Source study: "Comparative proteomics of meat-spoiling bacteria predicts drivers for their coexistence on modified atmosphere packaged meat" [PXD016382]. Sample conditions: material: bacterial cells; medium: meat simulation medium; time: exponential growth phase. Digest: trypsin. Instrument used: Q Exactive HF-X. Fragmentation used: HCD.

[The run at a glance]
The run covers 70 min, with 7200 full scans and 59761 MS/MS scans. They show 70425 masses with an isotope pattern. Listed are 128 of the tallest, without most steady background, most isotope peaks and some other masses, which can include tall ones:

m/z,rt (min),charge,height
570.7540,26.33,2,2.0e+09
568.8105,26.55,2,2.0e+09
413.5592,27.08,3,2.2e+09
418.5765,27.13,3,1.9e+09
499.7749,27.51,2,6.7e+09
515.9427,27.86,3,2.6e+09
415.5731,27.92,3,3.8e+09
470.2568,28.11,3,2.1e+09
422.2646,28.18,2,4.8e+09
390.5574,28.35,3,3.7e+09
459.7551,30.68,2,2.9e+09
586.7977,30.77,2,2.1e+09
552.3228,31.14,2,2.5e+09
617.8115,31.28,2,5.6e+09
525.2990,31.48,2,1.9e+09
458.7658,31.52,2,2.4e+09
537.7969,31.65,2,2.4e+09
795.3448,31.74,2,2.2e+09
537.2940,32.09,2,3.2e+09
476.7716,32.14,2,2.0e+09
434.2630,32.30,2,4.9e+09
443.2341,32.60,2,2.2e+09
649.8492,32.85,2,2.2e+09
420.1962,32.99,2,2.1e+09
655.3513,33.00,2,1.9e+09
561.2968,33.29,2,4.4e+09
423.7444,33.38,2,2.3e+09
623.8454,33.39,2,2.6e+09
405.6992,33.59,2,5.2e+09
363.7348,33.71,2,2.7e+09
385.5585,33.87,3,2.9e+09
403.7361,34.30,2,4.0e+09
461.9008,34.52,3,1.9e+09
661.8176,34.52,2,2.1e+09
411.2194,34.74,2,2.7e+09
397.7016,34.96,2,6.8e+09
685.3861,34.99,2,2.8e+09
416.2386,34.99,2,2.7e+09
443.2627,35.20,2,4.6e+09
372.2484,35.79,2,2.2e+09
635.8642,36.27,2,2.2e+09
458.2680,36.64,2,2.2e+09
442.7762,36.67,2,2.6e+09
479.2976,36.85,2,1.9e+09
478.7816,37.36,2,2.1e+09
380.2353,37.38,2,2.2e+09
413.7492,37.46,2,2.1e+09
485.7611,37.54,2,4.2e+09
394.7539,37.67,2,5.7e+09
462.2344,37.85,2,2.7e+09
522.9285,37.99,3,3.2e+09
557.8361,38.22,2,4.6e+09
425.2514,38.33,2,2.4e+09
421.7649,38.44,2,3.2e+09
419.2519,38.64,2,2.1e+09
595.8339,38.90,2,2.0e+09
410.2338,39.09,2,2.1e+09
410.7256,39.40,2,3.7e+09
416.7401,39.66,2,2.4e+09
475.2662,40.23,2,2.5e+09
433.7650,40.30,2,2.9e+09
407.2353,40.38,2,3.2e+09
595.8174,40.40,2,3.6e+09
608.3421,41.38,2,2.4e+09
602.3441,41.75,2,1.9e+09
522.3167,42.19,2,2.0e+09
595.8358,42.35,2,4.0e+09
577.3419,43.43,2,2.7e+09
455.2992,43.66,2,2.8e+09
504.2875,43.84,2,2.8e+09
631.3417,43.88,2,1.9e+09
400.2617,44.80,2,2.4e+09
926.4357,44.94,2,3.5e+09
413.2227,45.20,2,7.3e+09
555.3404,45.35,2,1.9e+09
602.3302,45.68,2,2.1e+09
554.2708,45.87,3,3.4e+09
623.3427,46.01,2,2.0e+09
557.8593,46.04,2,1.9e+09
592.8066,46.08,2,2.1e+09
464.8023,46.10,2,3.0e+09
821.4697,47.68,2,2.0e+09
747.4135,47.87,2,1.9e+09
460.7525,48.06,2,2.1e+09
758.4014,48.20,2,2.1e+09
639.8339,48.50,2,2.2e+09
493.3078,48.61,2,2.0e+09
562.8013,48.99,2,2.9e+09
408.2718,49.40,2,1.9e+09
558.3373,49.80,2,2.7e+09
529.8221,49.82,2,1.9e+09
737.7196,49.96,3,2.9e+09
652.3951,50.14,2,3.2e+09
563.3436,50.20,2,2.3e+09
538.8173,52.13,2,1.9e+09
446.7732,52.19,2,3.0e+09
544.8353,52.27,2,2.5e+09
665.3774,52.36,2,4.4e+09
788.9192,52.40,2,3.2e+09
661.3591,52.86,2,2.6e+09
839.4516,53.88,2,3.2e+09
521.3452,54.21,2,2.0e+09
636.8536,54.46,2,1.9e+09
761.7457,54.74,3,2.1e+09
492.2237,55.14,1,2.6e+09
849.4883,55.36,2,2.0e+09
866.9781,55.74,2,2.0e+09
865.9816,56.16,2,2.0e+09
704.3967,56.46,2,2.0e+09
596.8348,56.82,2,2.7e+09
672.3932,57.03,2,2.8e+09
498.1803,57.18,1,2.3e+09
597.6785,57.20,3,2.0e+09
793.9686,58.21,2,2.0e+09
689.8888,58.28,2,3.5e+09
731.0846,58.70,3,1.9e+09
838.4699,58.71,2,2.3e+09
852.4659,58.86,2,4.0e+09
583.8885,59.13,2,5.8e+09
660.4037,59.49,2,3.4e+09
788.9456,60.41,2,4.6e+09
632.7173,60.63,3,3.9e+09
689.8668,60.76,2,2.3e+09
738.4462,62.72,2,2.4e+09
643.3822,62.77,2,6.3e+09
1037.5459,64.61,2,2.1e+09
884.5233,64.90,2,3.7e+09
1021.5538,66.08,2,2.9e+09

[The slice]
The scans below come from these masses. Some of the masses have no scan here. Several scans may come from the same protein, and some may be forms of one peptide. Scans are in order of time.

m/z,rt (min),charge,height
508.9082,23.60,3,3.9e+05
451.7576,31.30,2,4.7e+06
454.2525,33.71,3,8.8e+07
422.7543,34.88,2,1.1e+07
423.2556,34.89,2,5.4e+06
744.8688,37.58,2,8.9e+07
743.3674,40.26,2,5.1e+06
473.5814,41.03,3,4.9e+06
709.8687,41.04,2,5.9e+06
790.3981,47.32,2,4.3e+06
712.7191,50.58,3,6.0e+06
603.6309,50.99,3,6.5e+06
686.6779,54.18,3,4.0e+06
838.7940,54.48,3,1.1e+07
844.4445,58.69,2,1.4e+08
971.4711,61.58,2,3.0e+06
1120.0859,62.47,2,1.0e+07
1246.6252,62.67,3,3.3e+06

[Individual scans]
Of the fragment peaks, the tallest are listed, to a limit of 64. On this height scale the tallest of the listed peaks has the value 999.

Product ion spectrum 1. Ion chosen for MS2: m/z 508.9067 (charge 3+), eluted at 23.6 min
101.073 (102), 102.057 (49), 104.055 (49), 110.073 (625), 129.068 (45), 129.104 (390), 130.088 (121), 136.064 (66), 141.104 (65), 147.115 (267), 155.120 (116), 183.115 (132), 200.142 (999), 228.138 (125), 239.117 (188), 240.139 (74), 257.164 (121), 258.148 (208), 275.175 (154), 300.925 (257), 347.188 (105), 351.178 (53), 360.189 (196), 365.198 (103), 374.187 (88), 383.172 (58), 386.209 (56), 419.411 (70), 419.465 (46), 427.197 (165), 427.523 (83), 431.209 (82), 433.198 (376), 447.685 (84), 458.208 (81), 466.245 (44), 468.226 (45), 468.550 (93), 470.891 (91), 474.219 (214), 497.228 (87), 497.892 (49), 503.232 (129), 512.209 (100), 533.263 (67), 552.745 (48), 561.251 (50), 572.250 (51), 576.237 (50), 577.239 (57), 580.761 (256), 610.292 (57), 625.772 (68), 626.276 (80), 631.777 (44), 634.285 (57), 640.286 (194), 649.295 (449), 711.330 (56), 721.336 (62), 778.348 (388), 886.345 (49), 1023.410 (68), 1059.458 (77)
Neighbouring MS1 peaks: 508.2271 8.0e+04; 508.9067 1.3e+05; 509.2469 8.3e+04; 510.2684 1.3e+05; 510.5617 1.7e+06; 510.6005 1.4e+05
Labelled peaks: 101.07: Q immonium | 102.06: E immonium | 104.06: M immonium | 110.07: H immonium | 129.10: y1-H2O+ | 130.09: y1-NH3+ | 147.12: y1+ | 200.14: a2+ | 228.14: b2+ | 239.12: int. HT | 257.16: y2-H2O+ | 258.15: y2-NH3+ | 275.18: y2+ | 347.19: b3-H2O+ | 365.20: b3+ | 374.19: b7++ | 383.17: int. HTSG | 386.21: y3-H2O+ | 431.21: b9++ | 433.20: y12+++ | 458.21: y8++ | 466.25: b4+ | 470.89: y13+++ | 503.23: precursor-NH3+++ | 533.26: y4+ | 552.75: b11-NH3++ | 561.25: b11++ | 572.25: y11-NH3++ | 580.76: y11++ | 610.29: b6+ | 625.77: b12++ | 626.28: b12++ isotope | 640.29: y12-H2O++ | 649.30: y12++ | 721.34: y6+ | 778.35: y7+ | 1059.46: y10+
Interpretation: NIHTSGHGGMEEQK (confidence 0.99)
Source protein: Ribonuclease J (rnjA, A0A1D2KE14)

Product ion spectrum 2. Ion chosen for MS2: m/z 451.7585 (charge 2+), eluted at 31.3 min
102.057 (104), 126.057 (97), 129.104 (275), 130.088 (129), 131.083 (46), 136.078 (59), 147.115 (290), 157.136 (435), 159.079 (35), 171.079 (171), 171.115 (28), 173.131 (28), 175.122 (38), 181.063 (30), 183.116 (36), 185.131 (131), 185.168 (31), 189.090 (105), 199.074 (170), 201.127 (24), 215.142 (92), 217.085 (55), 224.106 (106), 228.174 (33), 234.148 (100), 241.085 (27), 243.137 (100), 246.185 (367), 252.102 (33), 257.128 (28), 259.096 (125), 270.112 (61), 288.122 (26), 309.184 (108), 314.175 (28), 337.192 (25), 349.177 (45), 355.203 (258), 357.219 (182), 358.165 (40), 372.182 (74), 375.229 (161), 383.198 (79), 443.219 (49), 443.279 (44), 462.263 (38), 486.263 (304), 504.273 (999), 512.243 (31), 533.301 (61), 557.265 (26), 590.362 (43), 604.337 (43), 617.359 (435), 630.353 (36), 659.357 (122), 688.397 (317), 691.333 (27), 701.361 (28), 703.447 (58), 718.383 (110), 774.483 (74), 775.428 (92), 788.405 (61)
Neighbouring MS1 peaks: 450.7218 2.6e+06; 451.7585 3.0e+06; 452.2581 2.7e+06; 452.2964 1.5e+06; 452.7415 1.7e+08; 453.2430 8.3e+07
Labelled peaks: 129.10: y1-H2O+ | 130.09: y1-NH3+ | 147.12: y1+ | 157.14: a2+ | 185.13: b2+ | 234.15: y2+ | 349.18: y3+ | 462.26: y4+ | 533.30: y5+ | 604.34: y6+ | 701.36: y7-NH3+ | 718.38: y7+
Interpretation: ALNAAIDSK (confidence 0.99)
Source protein: Peptide ABC transporter substrate-binding protein (BTBSAS_40076, A0A1D2L3X5)

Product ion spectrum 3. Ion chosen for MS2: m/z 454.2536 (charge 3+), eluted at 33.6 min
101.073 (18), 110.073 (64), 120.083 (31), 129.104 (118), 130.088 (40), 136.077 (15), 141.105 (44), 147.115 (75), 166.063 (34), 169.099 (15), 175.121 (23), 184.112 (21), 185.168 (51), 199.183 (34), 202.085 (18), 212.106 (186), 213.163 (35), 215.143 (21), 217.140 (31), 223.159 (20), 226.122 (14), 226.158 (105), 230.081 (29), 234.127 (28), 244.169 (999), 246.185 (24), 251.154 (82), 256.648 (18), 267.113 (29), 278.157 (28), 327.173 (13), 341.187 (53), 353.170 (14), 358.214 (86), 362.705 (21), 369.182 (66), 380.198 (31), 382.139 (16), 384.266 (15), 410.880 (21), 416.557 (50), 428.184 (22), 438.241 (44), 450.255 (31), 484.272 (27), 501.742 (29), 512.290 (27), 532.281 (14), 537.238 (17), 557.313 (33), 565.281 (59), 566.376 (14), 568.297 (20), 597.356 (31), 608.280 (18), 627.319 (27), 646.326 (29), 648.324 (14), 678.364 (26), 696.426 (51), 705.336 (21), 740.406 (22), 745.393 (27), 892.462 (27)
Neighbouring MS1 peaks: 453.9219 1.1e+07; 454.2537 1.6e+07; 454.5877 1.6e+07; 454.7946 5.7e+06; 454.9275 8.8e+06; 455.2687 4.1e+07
Labelled peaks: 101.07: Q immonium | 110.07: H immonium | 129.10: y1-H2O+ | 130.09: y1-NH3+ | 147.12: y1+ | 223.16: a2+ | 246.19: y2+ | 251.15: b2+ | 256.65: y4++ | 380.20: b3+ | 416.56: y10+++ | 512.29: y4+ | 627.32: y5+ | 740.41: y6+
Interpretation: LHELQLDHEVK (confidence 0.90)
Source protein: Uncharacterized protein (BTBSAS_20258, A0A2X0QQY7)

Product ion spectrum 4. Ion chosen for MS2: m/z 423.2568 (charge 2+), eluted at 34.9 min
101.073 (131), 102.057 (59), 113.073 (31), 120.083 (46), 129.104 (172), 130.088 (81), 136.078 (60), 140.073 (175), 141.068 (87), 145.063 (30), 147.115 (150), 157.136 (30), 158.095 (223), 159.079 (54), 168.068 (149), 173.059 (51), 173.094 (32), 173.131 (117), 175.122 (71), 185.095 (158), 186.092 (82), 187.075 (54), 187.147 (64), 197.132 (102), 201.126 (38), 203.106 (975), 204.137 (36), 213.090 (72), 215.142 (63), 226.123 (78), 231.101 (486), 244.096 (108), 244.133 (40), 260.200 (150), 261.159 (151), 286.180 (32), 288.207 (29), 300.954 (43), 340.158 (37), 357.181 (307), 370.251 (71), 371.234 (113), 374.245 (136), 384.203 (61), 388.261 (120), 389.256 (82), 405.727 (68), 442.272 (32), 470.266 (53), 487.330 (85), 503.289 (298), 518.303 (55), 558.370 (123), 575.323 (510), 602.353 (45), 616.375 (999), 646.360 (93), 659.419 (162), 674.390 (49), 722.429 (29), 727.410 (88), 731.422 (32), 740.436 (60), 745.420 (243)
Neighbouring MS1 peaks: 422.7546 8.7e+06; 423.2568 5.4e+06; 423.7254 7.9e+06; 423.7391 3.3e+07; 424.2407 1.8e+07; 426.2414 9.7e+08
Labelled peaks: 129.10: y1-H2O+ | 130.09: y1-NH3+ | 147.12: y1+ | 158.10: a2+ | 186.09: b2+ | 204.14: y2+ | 244.13: y3-NH3+ | 261.16: y3+ | 374.25: y4+ | 487.33: y5+ | 558.37: y6+ | 659.42: y7+
Interpretation: NATAILGGK via the M+1 peak (confidence 0.90)
Source protein: Peptide ABC transporter substrate-binding protein (BTBSAS_40076, A0A1D2L3X5)

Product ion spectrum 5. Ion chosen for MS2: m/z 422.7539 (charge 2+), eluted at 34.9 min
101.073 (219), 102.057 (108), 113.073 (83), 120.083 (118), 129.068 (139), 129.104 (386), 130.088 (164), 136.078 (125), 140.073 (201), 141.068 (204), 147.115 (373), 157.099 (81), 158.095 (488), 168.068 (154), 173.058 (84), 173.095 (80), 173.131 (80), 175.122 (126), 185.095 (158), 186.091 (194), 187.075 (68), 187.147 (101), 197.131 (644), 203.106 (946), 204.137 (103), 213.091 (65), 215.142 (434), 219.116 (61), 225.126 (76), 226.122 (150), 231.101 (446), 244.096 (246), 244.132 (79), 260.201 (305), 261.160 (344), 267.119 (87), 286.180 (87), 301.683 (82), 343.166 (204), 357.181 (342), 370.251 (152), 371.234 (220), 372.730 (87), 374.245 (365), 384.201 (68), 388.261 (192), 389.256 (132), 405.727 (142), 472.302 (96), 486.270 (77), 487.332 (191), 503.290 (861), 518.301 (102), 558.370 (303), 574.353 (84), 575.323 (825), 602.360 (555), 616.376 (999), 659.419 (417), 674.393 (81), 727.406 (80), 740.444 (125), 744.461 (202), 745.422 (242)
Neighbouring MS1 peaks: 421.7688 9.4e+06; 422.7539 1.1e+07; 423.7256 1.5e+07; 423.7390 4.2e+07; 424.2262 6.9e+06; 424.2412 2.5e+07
Labelled peaks: 129.10: y1-H2O+ | 130.09: y1-NH3+ | 147.12: y1+ | 158.10: a2+ | 186.09: b2+ | 204.14: y2+ | 244.13: y3-NH3+ | 261.16: y3+ | 286.18: int. TAI | 374.25: y4+ | 487.33: y5+ | 558.37: y6+ | 659.42: y7+
Interpretation: NATAILGGK (confidence 0.99)
Source protein: Peptide ABC transporter substrate-binding protein (BTBSAS_40076, A0A1D2L3X5)
Probable co-eluting peptide: TELDQLK (2+, m/z 423.74): 231.10: b2+ | 260.20: y2+ | 388.26: y3+ | 503.29: y4+ | 616.38: y5+ | 745.42: y6+

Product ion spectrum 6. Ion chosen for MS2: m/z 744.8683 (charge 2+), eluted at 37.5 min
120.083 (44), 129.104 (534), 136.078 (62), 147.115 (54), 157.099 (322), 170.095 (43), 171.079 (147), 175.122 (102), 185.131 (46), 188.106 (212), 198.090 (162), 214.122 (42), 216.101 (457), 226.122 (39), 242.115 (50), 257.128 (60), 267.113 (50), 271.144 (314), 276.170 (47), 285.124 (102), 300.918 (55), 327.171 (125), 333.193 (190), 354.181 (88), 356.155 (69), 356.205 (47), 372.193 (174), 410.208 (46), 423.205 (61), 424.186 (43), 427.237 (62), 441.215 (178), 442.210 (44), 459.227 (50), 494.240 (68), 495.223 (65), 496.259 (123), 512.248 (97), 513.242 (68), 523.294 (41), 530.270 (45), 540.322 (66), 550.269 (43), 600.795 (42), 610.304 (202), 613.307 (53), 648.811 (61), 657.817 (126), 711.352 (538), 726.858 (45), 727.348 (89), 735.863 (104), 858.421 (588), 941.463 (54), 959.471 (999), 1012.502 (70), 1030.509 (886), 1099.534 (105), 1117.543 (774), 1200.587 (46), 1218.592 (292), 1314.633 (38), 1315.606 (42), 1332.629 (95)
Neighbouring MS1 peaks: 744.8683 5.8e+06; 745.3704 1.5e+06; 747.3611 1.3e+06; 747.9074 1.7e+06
Labelled peaks: 120.08: F immonium | 129.10: a2+ | 136.08: Y immonium | 157.10: b2+ | 175.12: y1+ | 188.11: int. NT-CO | 198.09: int. NT-H2O | 214.12: int. VN | 216.10: int. NT | 271.14: b3+ | 276.17: y2+ | 333.19: y3+ | 354.18: b4-H2O+ | 372.19: b4+ | 441.22: b5-H2O+ | 459.23: b5+ | 496.26: y4+ | 512.25: b6-H2O+ | 513.24: b6-NH3+ | 530.27: b6+ | 550.27: y10-H2O++ | 600.80: y11-H2O++ | 610.30: y5+ | 613.31: b7-H2O+ | 657.82: y12-H2O++ | 711.35: y6+ | 735.86: precursor-H2O++ | 858.42: y7+ | 941.46: y8-H2O+ | 959.47: y8+ | 1012.50: y9-H2O+ | 1030.51: y9+ | 1099.53: y10-H2O+ | 1117.54: y10+ | 1200.59: y11-H2O+ | 1218.59: y11+ | 1314.63: y12-H2O+ | 1315.61: y12-NH3+ | 1332.63: y12+
Interpretation: GVNTSATFTNYGTR (confidence 0.99)
Source protein: Uncharacterized protein (BTBSAS_20258, A0A2X0QQY7)

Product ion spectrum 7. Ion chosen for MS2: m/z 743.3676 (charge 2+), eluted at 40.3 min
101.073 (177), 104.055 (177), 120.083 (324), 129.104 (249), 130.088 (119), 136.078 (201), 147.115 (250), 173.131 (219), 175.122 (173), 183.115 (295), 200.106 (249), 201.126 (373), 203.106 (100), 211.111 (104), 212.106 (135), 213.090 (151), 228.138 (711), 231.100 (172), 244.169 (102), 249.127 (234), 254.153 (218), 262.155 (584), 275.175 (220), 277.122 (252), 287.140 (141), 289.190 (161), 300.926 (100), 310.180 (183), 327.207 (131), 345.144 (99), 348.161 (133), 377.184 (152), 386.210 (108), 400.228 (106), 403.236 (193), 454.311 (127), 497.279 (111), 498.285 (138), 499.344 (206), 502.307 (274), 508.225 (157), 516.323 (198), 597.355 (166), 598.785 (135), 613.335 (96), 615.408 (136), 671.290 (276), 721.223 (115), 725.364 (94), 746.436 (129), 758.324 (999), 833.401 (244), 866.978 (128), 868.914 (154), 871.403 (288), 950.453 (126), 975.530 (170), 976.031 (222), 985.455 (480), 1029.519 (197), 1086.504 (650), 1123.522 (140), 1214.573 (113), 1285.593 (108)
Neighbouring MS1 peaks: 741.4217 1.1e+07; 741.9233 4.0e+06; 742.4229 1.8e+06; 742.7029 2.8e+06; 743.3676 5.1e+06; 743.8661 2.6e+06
Labelled peaks: 101.07: Q immonium | 104.06: M immonium | 136.08: Y immonium | 173.13: a2+ | 175.12: y1+ | 183.12: b2-H2O+ | 201.13: b2+ | 244.17: a3+ | 254.15: b3-H2O+ | 262.16: y2+ | 287.14: int. SAQ | 377.18: y3+ | 400.23: b4+ | 508.23: y4+ | 598.79: y10-H2O++ | 671.29: y5+ | 758.32: y6+ | 871.40: y7+ | 985.46: y8+ | 1086.50: y9+ | 1214.57: y10+ | 1285.59: y11+
Interpretation: LSAQTNISYMDSR (confidence 0.99)
Source protein: Peptide ABC transporter substrate-binding protein (BTBSAS_40076, A0A1D2L3X5)

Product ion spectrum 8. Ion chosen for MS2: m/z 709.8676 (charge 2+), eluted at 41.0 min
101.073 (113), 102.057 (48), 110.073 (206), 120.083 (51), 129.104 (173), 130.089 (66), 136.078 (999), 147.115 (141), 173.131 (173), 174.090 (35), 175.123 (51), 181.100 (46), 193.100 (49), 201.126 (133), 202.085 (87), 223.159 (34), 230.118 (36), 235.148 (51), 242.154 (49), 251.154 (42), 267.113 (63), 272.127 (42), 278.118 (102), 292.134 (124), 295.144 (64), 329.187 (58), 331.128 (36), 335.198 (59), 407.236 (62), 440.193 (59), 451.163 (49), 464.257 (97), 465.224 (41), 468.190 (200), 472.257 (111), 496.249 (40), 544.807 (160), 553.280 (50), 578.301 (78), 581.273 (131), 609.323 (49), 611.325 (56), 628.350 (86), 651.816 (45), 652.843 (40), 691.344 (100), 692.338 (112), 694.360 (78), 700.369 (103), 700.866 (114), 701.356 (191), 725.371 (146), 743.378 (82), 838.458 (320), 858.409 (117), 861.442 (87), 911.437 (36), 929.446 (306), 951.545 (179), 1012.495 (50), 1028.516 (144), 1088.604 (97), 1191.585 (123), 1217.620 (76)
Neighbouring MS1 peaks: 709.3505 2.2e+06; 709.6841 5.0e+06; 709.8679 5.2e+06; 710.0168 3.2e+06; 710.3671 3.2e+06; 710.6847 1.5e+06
Labelled peaks: 102.06: E immonium | 110.07: H immonium | 120.08: F immonium | 129.10: y1-H2O+ | 130.09: y1-NH3+ | 136.08: Y immonium | 147.12: y1+ | 174.09: a2+ | 202.09: b2+ | 223.16: int. HI-CO | 251.15: int. HI | 267.11: int. EH | 331.13: b3+ | 407.24: y3+ | 440.19: a4+ | 451.16: b4-NH3+ | 464.26: y4+ | 468.19: b4+ | 544.81: y9++ | 553.28: a5+ | 578.30: y5+ | 581.27: b5+ | 609.32: y10++ | 652.84: y11++ | 694.36: b6+ | 700.87: precursor-H2O++ | 701.36: precursor-NH3++ | 725.37: y6+ | 838.46: y7+ | 951.55: y8+ | 1012.50: b9+ | 1088.60: y9+
Interpretation: NSEHILFNGPYK (confidence 0.99)
Source protein: Peptide ABC transporter substrate-binding protein (BTBSAS_40076, A0A1D2L3X5)

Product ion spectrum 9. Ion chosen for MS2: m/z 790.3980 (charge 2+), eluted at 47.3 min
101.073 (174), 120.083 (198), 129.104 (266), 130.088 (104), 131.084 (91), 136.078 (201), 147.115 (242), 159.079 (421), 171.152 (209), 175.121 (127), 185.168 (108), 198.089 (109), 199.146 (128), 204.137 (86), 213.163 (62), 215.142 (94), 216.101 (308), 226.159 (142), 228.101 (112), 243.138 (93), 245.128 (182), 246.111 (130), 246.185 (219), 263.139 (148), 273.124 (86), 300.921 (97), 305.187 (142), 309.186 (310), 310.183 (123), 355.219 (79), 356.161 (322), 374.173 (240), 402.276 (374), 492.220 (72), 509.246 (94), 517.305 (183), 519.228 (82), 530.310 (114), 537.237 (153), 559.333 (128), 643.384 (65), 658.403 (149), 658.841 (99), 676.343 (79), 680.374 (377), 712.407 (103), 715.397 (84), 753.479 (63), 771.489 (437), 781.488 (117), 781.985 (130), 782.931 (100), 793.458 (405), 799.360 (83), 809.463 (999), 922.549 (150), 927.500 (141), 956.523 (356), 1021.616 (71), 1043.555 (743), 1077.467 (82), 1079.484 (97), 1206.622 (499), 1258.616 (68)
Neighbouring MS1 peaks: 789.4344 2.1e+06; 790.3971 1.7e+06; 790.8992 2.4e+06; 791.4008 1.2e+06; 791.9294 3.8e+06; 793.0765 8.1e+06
Labelled peaks: 101.07: Q immonium | 129.10: y1-H2O+ | 130.09: y1-NH3+ | 131.08: a2+ | 136.08: Y immonium | 147.12: y1+ | 159.08: b2+ | 171.15: int. VV-CO | 198.09: int. SQ-H2O | 199.15: int. VV | 216.10: int. SQ | 228.10: b3-H2O+ | 246.11: b3+ | 246.19: y2+ | 273.12: int. GSQ | 356.16: b4-H2O+ | 374.17: b4+ | 402.28: y4+ | 509.25: a5+ | 517.31: y5+ | 519.23: b5-H2O+ | 537.24: b5+ | 658.84: y11-H2O++ | 680.37: y6+ | 793.46: y7+ | 956.52: y8+ | 1043.56: y9+ | 1206.62: y10+
Interpretation: TGSQYSYLYDGVVK (confidence 0.99)
Source protein: Peptide ABC transporter substrate-binding protein (BTBSAS_40076, A0A1D2L3X5)
Probable co-eluting peptide: KPFSVVIPPPNVTGK (2+, m/z 790.47): 204.14: y2+ | 226.16: b2+ | 305.19: y3+ | 559.33: b5+ | 658.40: b6+ | 712.41: y7+ | 771.49: b7+ | 809.46: y8+ | 922.55: y9+ | 1021.62: y10+

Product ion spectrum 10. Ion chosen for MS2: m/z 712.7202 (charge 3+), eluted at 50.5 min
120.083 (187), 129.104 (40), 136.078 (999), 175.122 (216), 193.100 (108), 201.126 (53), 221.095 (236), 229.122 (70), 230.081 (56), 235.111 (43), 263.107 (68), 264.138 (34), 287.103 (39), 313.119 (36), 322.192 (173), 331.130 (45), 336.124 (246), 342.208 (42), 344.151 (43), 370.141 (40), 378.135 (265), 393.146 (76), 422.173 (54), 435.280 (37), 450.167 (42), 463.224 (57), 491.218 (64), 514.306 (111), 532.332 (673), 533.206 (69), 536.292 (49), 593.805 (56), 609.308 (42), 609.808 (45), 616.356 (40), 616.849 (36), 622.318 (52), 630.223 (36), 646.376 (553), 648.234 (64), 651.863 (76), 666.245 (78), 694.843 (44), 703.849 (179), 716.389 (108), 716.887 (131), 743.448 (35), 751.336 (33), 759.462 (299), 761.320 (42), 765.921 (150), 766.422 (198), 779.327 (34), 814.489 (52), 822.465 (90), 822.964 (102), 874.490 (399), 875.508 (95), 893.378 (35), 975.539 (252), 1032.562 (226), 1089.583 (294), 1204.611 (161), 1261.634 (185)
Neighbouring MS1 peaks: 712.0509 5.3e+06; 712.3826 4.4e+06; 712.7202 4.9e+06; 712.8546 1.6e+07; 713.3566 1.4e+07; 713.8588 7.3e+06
Labelled peaks: 120.08: F immonium | 175.12: y1+ | 235.11: a2+ | 263.11: b2+ | 378.14: b3+ | 463.22: a4+ | 491.22: b4+ | 514.31: y4+ | 651.86: y12++ | 716.39: y13++ | 716.89: y13++ isotope | 743.45: y6+ | 765.92: y14++ | 766.42: y14++ isotope | 814.49: y7+ | 822.47: y15++ | 822.96: y15++ isotope
Interpretation: FDDLLVEASTTQATKPLER via the M+2 peak (confidence 0.99)
Source protein: Peptide ABC transporter substrate-binding protein (BTBSAS_40076, A0A1D2L3X5)

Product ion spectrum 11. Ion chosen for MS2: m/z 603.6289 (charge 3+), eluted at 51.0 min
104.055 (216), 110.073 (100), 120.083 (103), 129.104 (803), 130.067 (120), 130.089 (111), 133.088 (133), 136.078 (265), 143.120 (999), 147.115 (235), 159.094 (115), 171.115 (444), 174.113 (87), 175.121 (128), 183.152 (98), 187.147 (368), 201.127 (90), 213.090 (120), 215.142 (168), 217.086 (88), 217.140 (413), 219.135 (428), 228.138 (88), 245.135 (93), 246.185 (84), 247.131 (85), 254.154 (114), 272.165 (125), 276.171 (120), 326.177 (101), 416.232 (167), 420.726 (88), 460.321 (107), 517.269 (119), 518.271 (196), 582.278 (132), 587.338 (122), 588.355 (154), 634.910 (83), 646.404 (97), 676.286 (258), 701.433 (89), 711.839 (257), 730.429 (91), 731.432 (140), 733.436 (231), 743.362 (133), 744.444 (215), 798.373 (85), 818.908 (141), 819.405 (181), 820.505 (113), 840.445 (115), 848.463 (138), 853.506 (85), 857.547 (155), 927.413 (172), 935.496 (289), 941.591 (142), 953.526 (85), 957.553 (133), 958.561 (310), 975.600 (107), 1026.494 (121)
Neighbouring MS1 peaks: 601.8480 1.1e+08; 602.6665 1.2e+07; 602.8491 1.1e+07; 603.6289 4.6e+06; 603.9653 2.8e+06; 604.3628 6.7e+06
Labelled peaks: 104.06: M immonium | 129.10: y1-H2O+ | 130.09: y1-NH3+ | 147.12: y1+ | 159.09: W immonium | 246.19: y2+ | 460.32: y4+ | 646.40: y5+ | 676.29: b5+ | 733.44: y6+ | 848.46: y7+ | 935.50: y8+
Interpretation: MKDWDPTSDSWTLVK (confidence 0.99)
Source protein: Peptide ABC transporter substrate-binding protein (BTBSAS_40076, A0A1D2L3X5)
Probable co-eluting peptide: GITISTAHVEYETETR (3+, m/z 602.98): 171.12: b2+ | 175.12: y1+ | 272.17: b3+ | 276.17: y2+ | 798.37: y6+ | 927.41: y7+ | 1026.49: y8+

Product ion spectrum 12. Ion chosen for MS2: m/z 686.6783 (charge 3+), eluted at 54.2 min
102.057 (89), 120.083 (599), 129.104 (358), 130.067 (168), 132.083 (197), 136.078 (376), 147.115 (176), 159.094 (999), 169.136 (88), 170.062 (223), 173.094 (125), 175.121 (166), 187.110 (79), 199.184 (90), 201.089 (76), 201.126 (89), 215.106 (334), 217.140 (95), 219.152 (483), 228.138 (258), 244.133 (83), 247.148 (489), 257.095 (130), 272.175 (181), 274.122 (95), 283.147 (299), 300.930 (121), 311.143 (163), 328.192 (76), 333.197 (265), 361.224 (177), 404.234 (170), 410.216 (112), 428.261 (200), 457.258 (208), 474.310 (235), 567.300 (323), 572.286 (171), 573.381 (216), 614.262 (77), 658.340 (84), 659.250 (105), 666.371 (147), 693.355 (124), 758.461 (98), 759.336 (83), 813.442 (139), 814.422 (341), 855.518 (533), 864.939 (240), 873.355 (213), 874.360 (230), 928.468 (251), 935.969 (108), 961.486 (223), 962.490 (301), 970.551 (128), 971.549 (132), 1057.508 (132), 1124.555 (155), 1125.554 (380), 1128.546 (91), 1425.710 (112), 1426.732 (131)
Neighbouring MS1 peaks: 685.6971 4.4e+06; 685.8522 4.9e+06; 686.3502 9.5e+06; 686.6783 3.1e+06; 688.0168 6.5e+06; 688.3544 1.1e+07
Labelled peaks: 102.06: E immonium | 120.08: F immonium | 129.10: y1-H2O+ | 136.08: Y immonium | 147.12: y1+ | 159.09: W immonium | 274.12: b2+ | 333.20: y2+ | 404.23: y3+ | 410.22: int. FVY | 567.30: y4+ | 614.26: b5-NH3+ | 666.37: y5+ | 813.44: y6+ | 928.47: b8+ | 1057.51: y8+ | 1128.55: b10+
Interpretation: WSNDKPVTAEDFVYAWK via the M+2 peak (confidence 0.98)
Source protein: Peptide ABC transporter substrate-binding protein (BTBSAS_40076, A0A1D2L3X5)

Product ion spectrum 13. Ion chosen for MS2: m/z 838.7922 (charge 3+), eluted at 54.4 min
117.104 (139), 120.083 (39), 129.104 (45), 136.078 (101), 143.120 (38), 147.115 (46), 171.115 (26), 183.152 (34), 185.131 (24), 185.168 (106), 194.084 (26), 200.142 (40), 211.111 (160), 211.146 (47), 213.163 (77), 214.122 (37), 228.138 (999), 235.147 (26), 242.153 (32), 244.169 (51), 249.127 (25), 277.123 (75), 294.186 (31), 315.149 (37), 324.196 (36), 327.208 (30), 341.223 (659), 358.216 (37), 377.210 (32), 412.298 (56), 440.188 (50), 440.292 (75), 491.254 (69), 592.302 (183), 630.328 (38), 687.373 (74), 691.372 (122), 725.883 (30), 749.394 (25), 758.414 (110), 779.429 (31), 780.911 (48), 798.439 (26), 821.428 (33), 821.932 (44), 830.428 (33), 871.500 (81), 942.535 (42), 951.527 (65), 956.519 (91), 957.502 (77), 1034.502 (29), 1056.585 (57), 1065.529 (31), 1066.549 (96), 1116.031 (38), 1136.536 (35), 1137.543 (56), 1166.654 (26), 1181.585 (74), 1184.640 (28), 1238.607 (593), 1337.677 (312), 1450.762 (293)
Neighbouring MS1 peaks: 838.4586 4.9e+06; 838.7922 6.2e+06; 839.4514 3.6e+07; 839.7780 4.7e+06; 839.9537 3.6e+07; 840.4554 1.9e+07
Labelled peaks: 129.10: y1-H2O+ | 136.08: Y immonium | 147.12: y1+ | 185.13: b2+ | 244.17: y2+ | 358.22: y3+ | 687.37: y6+ | 758.41: y7+ | 779.43: y14++ | 798.44: b8+ | 821.93: b16++ | 871.50: y8+ | 942.54: y9+ | 956.52: b10+ | 957.50: b19++ | 1056.59: y10+ | 1166.65: b12+ | 1184.64: y11+
Interpretation: IAIKDDAASAPLYQNAIASLENPK via the M+1 peak (confidence 0.90)
Source protein: Peptide ABC transporter substrate-binding protein (BTBSAS_40076, A0A1D2L3X5)

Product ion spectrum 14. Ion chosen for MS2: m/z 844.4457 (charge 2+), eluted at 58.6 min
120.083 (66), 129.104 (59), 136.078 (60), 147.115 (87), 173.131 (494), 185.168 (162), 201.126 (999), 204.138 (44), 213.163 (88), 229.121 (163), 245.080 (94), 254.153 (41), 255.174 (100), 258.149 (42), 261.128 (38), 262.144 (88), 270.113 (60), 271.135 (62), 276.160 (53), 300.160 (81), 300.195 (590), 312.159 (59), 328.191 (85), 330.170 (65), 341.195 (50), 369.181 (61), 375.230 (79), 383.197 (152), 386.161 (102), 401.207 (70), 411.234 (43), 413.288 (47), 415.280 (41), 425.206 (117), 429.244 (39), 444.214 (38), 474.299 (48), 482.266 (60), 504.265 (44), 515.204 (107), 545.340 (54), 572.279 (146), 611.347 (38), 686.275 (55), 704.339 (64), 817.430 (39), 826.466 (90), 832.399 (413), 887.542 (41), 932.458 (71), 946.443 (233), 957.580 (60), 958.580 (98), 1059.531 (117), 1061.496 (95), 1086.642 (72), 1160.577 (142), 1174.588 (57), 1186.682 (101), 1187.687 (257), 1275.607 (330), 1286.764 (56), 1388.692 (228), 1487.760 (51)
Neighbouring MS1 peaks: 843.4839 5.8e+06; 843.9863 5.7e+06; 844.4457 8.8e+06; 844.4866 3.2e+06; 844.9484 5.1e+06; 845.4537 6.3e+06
Labelled peaks: 120.08: F immonium | 129.10: y1-H2O+ | 136.08: Y immonium | 147.12: y1+ | 173.13: a2+ | 185.17: int. LV-CO | 201.13: b2+ | 213.16: int. LV | 261.13: int. PY | 262.14: y2+ | 300.20: b3+ | 312.16: int. IDT-H2O | 328.19: int. VID | 330.17: int. IDT | 425.21: y3+ | 444.21: int. DTLN | 572.28: y4+ | 611.35: b6-H2O+ | 832.40: y6+ | 946.44: y7+ | 1059.53: y8+ | 1160.58: y9+ | 1275.61: y10+ | 1388.69: y11+ | 1487.76: y12+
Interpretation: SLVIDTLNPYFYDK (confidence 0.99)
Source protein: Ribonuclease J (rnjA, A0A1D2KE14)
Probable co-eluting peptide: LDATVTQADLLAVVEK (2+, m/z 843.48): 229.12: b2+ | 276.16: y2+ | 300.16: b3+ | 375.23: y3+ | 401.21: b4+ | 474.30: y4+ | 545.34: y5+ | 957.58: y9+ | 1186.68: y11+

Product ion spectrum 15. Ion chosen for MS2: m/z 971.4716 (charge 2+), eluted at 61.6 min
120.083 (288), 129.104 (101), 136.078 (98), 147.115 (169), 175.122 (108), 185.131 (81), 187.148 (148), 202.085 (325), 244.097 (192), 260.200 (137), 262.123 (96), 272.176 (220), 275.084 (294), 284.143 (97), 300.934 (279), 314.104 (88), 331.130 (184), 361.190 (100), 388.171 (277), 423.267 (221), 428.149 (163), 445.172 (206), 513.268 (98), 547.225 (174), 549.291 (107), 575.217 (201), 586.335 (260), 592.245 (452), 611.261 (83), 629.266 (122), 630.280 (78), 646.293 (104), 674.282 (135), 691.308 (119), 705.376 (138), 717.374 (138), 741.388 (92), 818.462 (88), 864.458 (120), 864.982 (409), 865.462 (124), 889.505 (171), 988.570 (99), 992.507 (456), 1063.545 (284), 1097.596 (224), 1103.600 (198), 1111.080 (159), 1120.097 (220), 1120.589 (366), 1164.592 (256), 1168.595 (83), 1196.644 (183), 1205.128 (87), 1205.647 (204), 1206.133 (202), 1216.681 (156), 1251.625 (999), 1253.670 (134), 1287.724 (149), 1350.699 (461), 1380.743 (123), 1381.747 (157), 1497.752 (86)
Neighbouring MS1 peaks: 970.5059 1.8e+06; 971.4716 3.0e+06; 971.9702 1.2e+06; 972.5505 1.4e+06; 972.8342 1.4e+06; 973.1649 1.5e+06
Labelled peaks: 120.08: F immonium | 129.10: y1-H2O+ | 136.08: Y immonium | 147.12: y1+ | 202.09: b2+ | 244.10: int. NE | 260.20: y2+ | 262.12: int. NF | 314.10: b3-NH3+ | 331.13: b3+ | 361.19: int. NFV | 423.27: y3+ | 428.15: b4-NH3+ | 445.17: b4+ | 575.22: b5-NH3+ | 586.34: y4+ | 592.25: b5+ | 674.28: b6-NH3+ | 691.31: b6+ | 717.37: y5+ | 992.51: y8+ | 1063.55: y9+ | 1164.59: y10+ | 1251.63: y11+ | 1350.70: y12+
Interpretation: SNENFVSTAGAFMYYIK (confidence 0.99)
Source protein: Peptide ABC transporter substrate-binding protein (BTBSAS_40076, A0A1D2L3X5)
Probable co-eluting peptide: TIPSGSLALDVALGVGGYPR (2+, m/z 972.05): 175.12: y1+ | 272.18: y2+ | 705.38: y7+ | 818.46: y8+ | 889.51: y9+ | 988.57: y10+ | 1103.60: y11+ | 1216.68: y12+ | 1287.72: y13+

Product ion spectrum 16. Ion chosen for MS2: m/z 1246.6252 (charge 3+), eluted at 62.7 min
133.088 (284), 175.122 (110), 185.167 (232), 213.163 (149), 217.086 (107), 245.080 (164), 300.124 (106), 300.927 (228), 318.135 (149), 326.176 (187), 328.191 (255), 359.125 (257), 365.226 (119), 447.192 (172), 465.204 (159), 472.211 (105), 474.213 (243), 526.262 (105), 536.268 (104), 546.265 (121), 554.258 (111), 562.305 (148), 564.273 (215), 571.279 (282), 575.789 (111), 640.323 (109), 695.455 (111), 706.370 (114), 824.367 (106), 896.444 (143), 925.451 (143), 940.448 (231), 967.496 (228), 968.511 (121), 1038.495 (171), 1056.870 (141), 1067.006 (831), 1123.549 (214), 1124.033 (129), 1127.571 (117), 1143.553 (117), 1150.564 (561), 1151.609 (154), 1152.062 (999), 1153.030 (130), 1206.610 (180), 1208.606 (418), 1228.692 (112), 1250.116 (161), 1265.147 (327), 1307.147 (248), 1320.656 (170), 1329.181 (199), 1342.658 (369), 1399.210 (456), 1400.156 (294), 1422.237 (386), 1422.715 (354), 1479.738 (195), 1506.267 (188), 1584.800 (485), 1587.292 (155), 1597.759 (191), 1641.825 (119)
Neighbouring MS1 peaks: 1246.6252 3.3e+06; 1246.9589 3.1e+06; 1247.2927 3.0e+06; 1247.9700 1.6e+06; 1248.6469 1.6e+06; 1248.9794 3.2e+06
Labelled peaks: 217.09: b2+ | 300.12: b3-H2O+ | 318.14: b3+ | 365.23: y3+ | 447.19: b4-H2O+ | 465.20: b4+ | 546.27: b5-H2O+ | 564.27: b5+ | 824.37: b7-NH3+ | 940.45: b8+ | 1127.57: y21++ | 1206.61: y23++ | 1250.12: y24++ | 1307.15: y25++ | 1342.66: y26++ | 1399.21: y27++ | 1587.29: y30++
Interpretation: TDTFVYNVIANSGTGANLFETGELDRAELTGDFAK via the M+1 peak (confidence 0.90)
Source protein: Peptide ABC transporter substrate-binding protein (BTBSAS_40076, A0A1D2L3X5)

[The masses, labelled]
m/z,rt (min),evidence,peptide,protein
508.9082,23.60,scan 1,NIHTSGHGGMEEQK,rnjA
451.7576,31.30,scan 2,ALNAAIDSK,Peptide ABC transporter substrate-binding protein (A0A1D2L3X5)
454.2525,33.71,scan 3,LHELQLDHEVK,Uncharacterized protein (A0A2X0QQY7)
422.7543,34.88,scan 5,NATAILGGK,Peptide ABC transporter substrate-binding protein (A0A1D2L3X5)
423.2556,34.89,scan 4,NATAILGGK via the M+1 peak,Peptide ABC transporter substrate-binding protein (A0A1D2L3X5)
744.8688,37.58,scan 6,GVNTSATFTNYGTR,Uncharacterized protein (A0A2X0QQY7)
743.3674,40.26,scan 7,LSAQTNISYMDSR,Peptide ABC transporter substrate-binding protein (A0A1D2L3X5)
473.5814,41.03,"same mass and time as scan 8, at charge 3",NSEHILFNGPYK,Peptide ABC transporter substrate-binding protein (A0A1D2L3X5)
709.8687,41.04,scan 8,NSEHILFNGPYK,Peptide ABC transporter substrate-binding protein (A0A1D2L3X5)
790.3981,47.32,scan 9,TGSQYSYLYDGVVK,Peptide ABC transporter substrate-binding protein (A0A1D2L3X5)
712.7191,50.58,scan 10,FDDLLVEASTTQATKPLER via the M+2 peak,Peptide ABC transporter substrate-binding protein (A0A1D2L3X5)
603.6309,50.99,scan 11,MKDWDPTSDSWTLVK,Peptide ABC transporter substrate-binding protein (A0A1D2L3X5)
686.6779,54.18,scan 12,WSNDKPVTAEDFVYAWK via the M+2 peak,Peptide ABC transporter substrate-binding protein (A0A1D2L3X5)
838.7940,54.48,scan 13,IAIKDDAASAPLYQNAIASLENPK via the M+1 peak,Peptide ABC transporter substrate-binding protein (A0A1D2L3X5)
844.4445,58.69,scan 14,SLVIDTLNPYFYDK,rnjA
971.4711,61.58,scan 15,SNENFVSTAGAFMYYIK,Peptide ABC transporter substrate-binding protein (A0A1D2L3X5)
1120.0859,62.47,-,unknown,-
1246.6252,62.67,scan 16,TDTFVYNVIANSGTGANLFETGELDRAELTGDFAK via the M+1 peak,Peptide ABC transporter substrate-binding protein (A0A1D2L3X5)

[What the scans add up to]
- Scans 1 and 14: 2 peptides of Ribonuclease J (rnjA, A0A1D2KE14). These scans cover residues 362-375 and 529-542 of its 558 residues.
- Scans 2, 4, 5, 7, 8, 9, 10, 11, 12, 13, 15 and 16: 11 peptides of Peptide ABC transporter substrate-binding protein (BTBSAS_40076, A0A1D2L3X5). These scans cover residues 45-57, 112-128, 135-157, 211-237, 249-283, 287-303, 323-331, 482-500 and 510-533 of its 554 residues.
- Scans 3 and 6: 2 peptides of Uncharacterized protein (BTBSAS_20258, A0A2X0QQY7). These scans cover residues 27-51 of its 61 residues.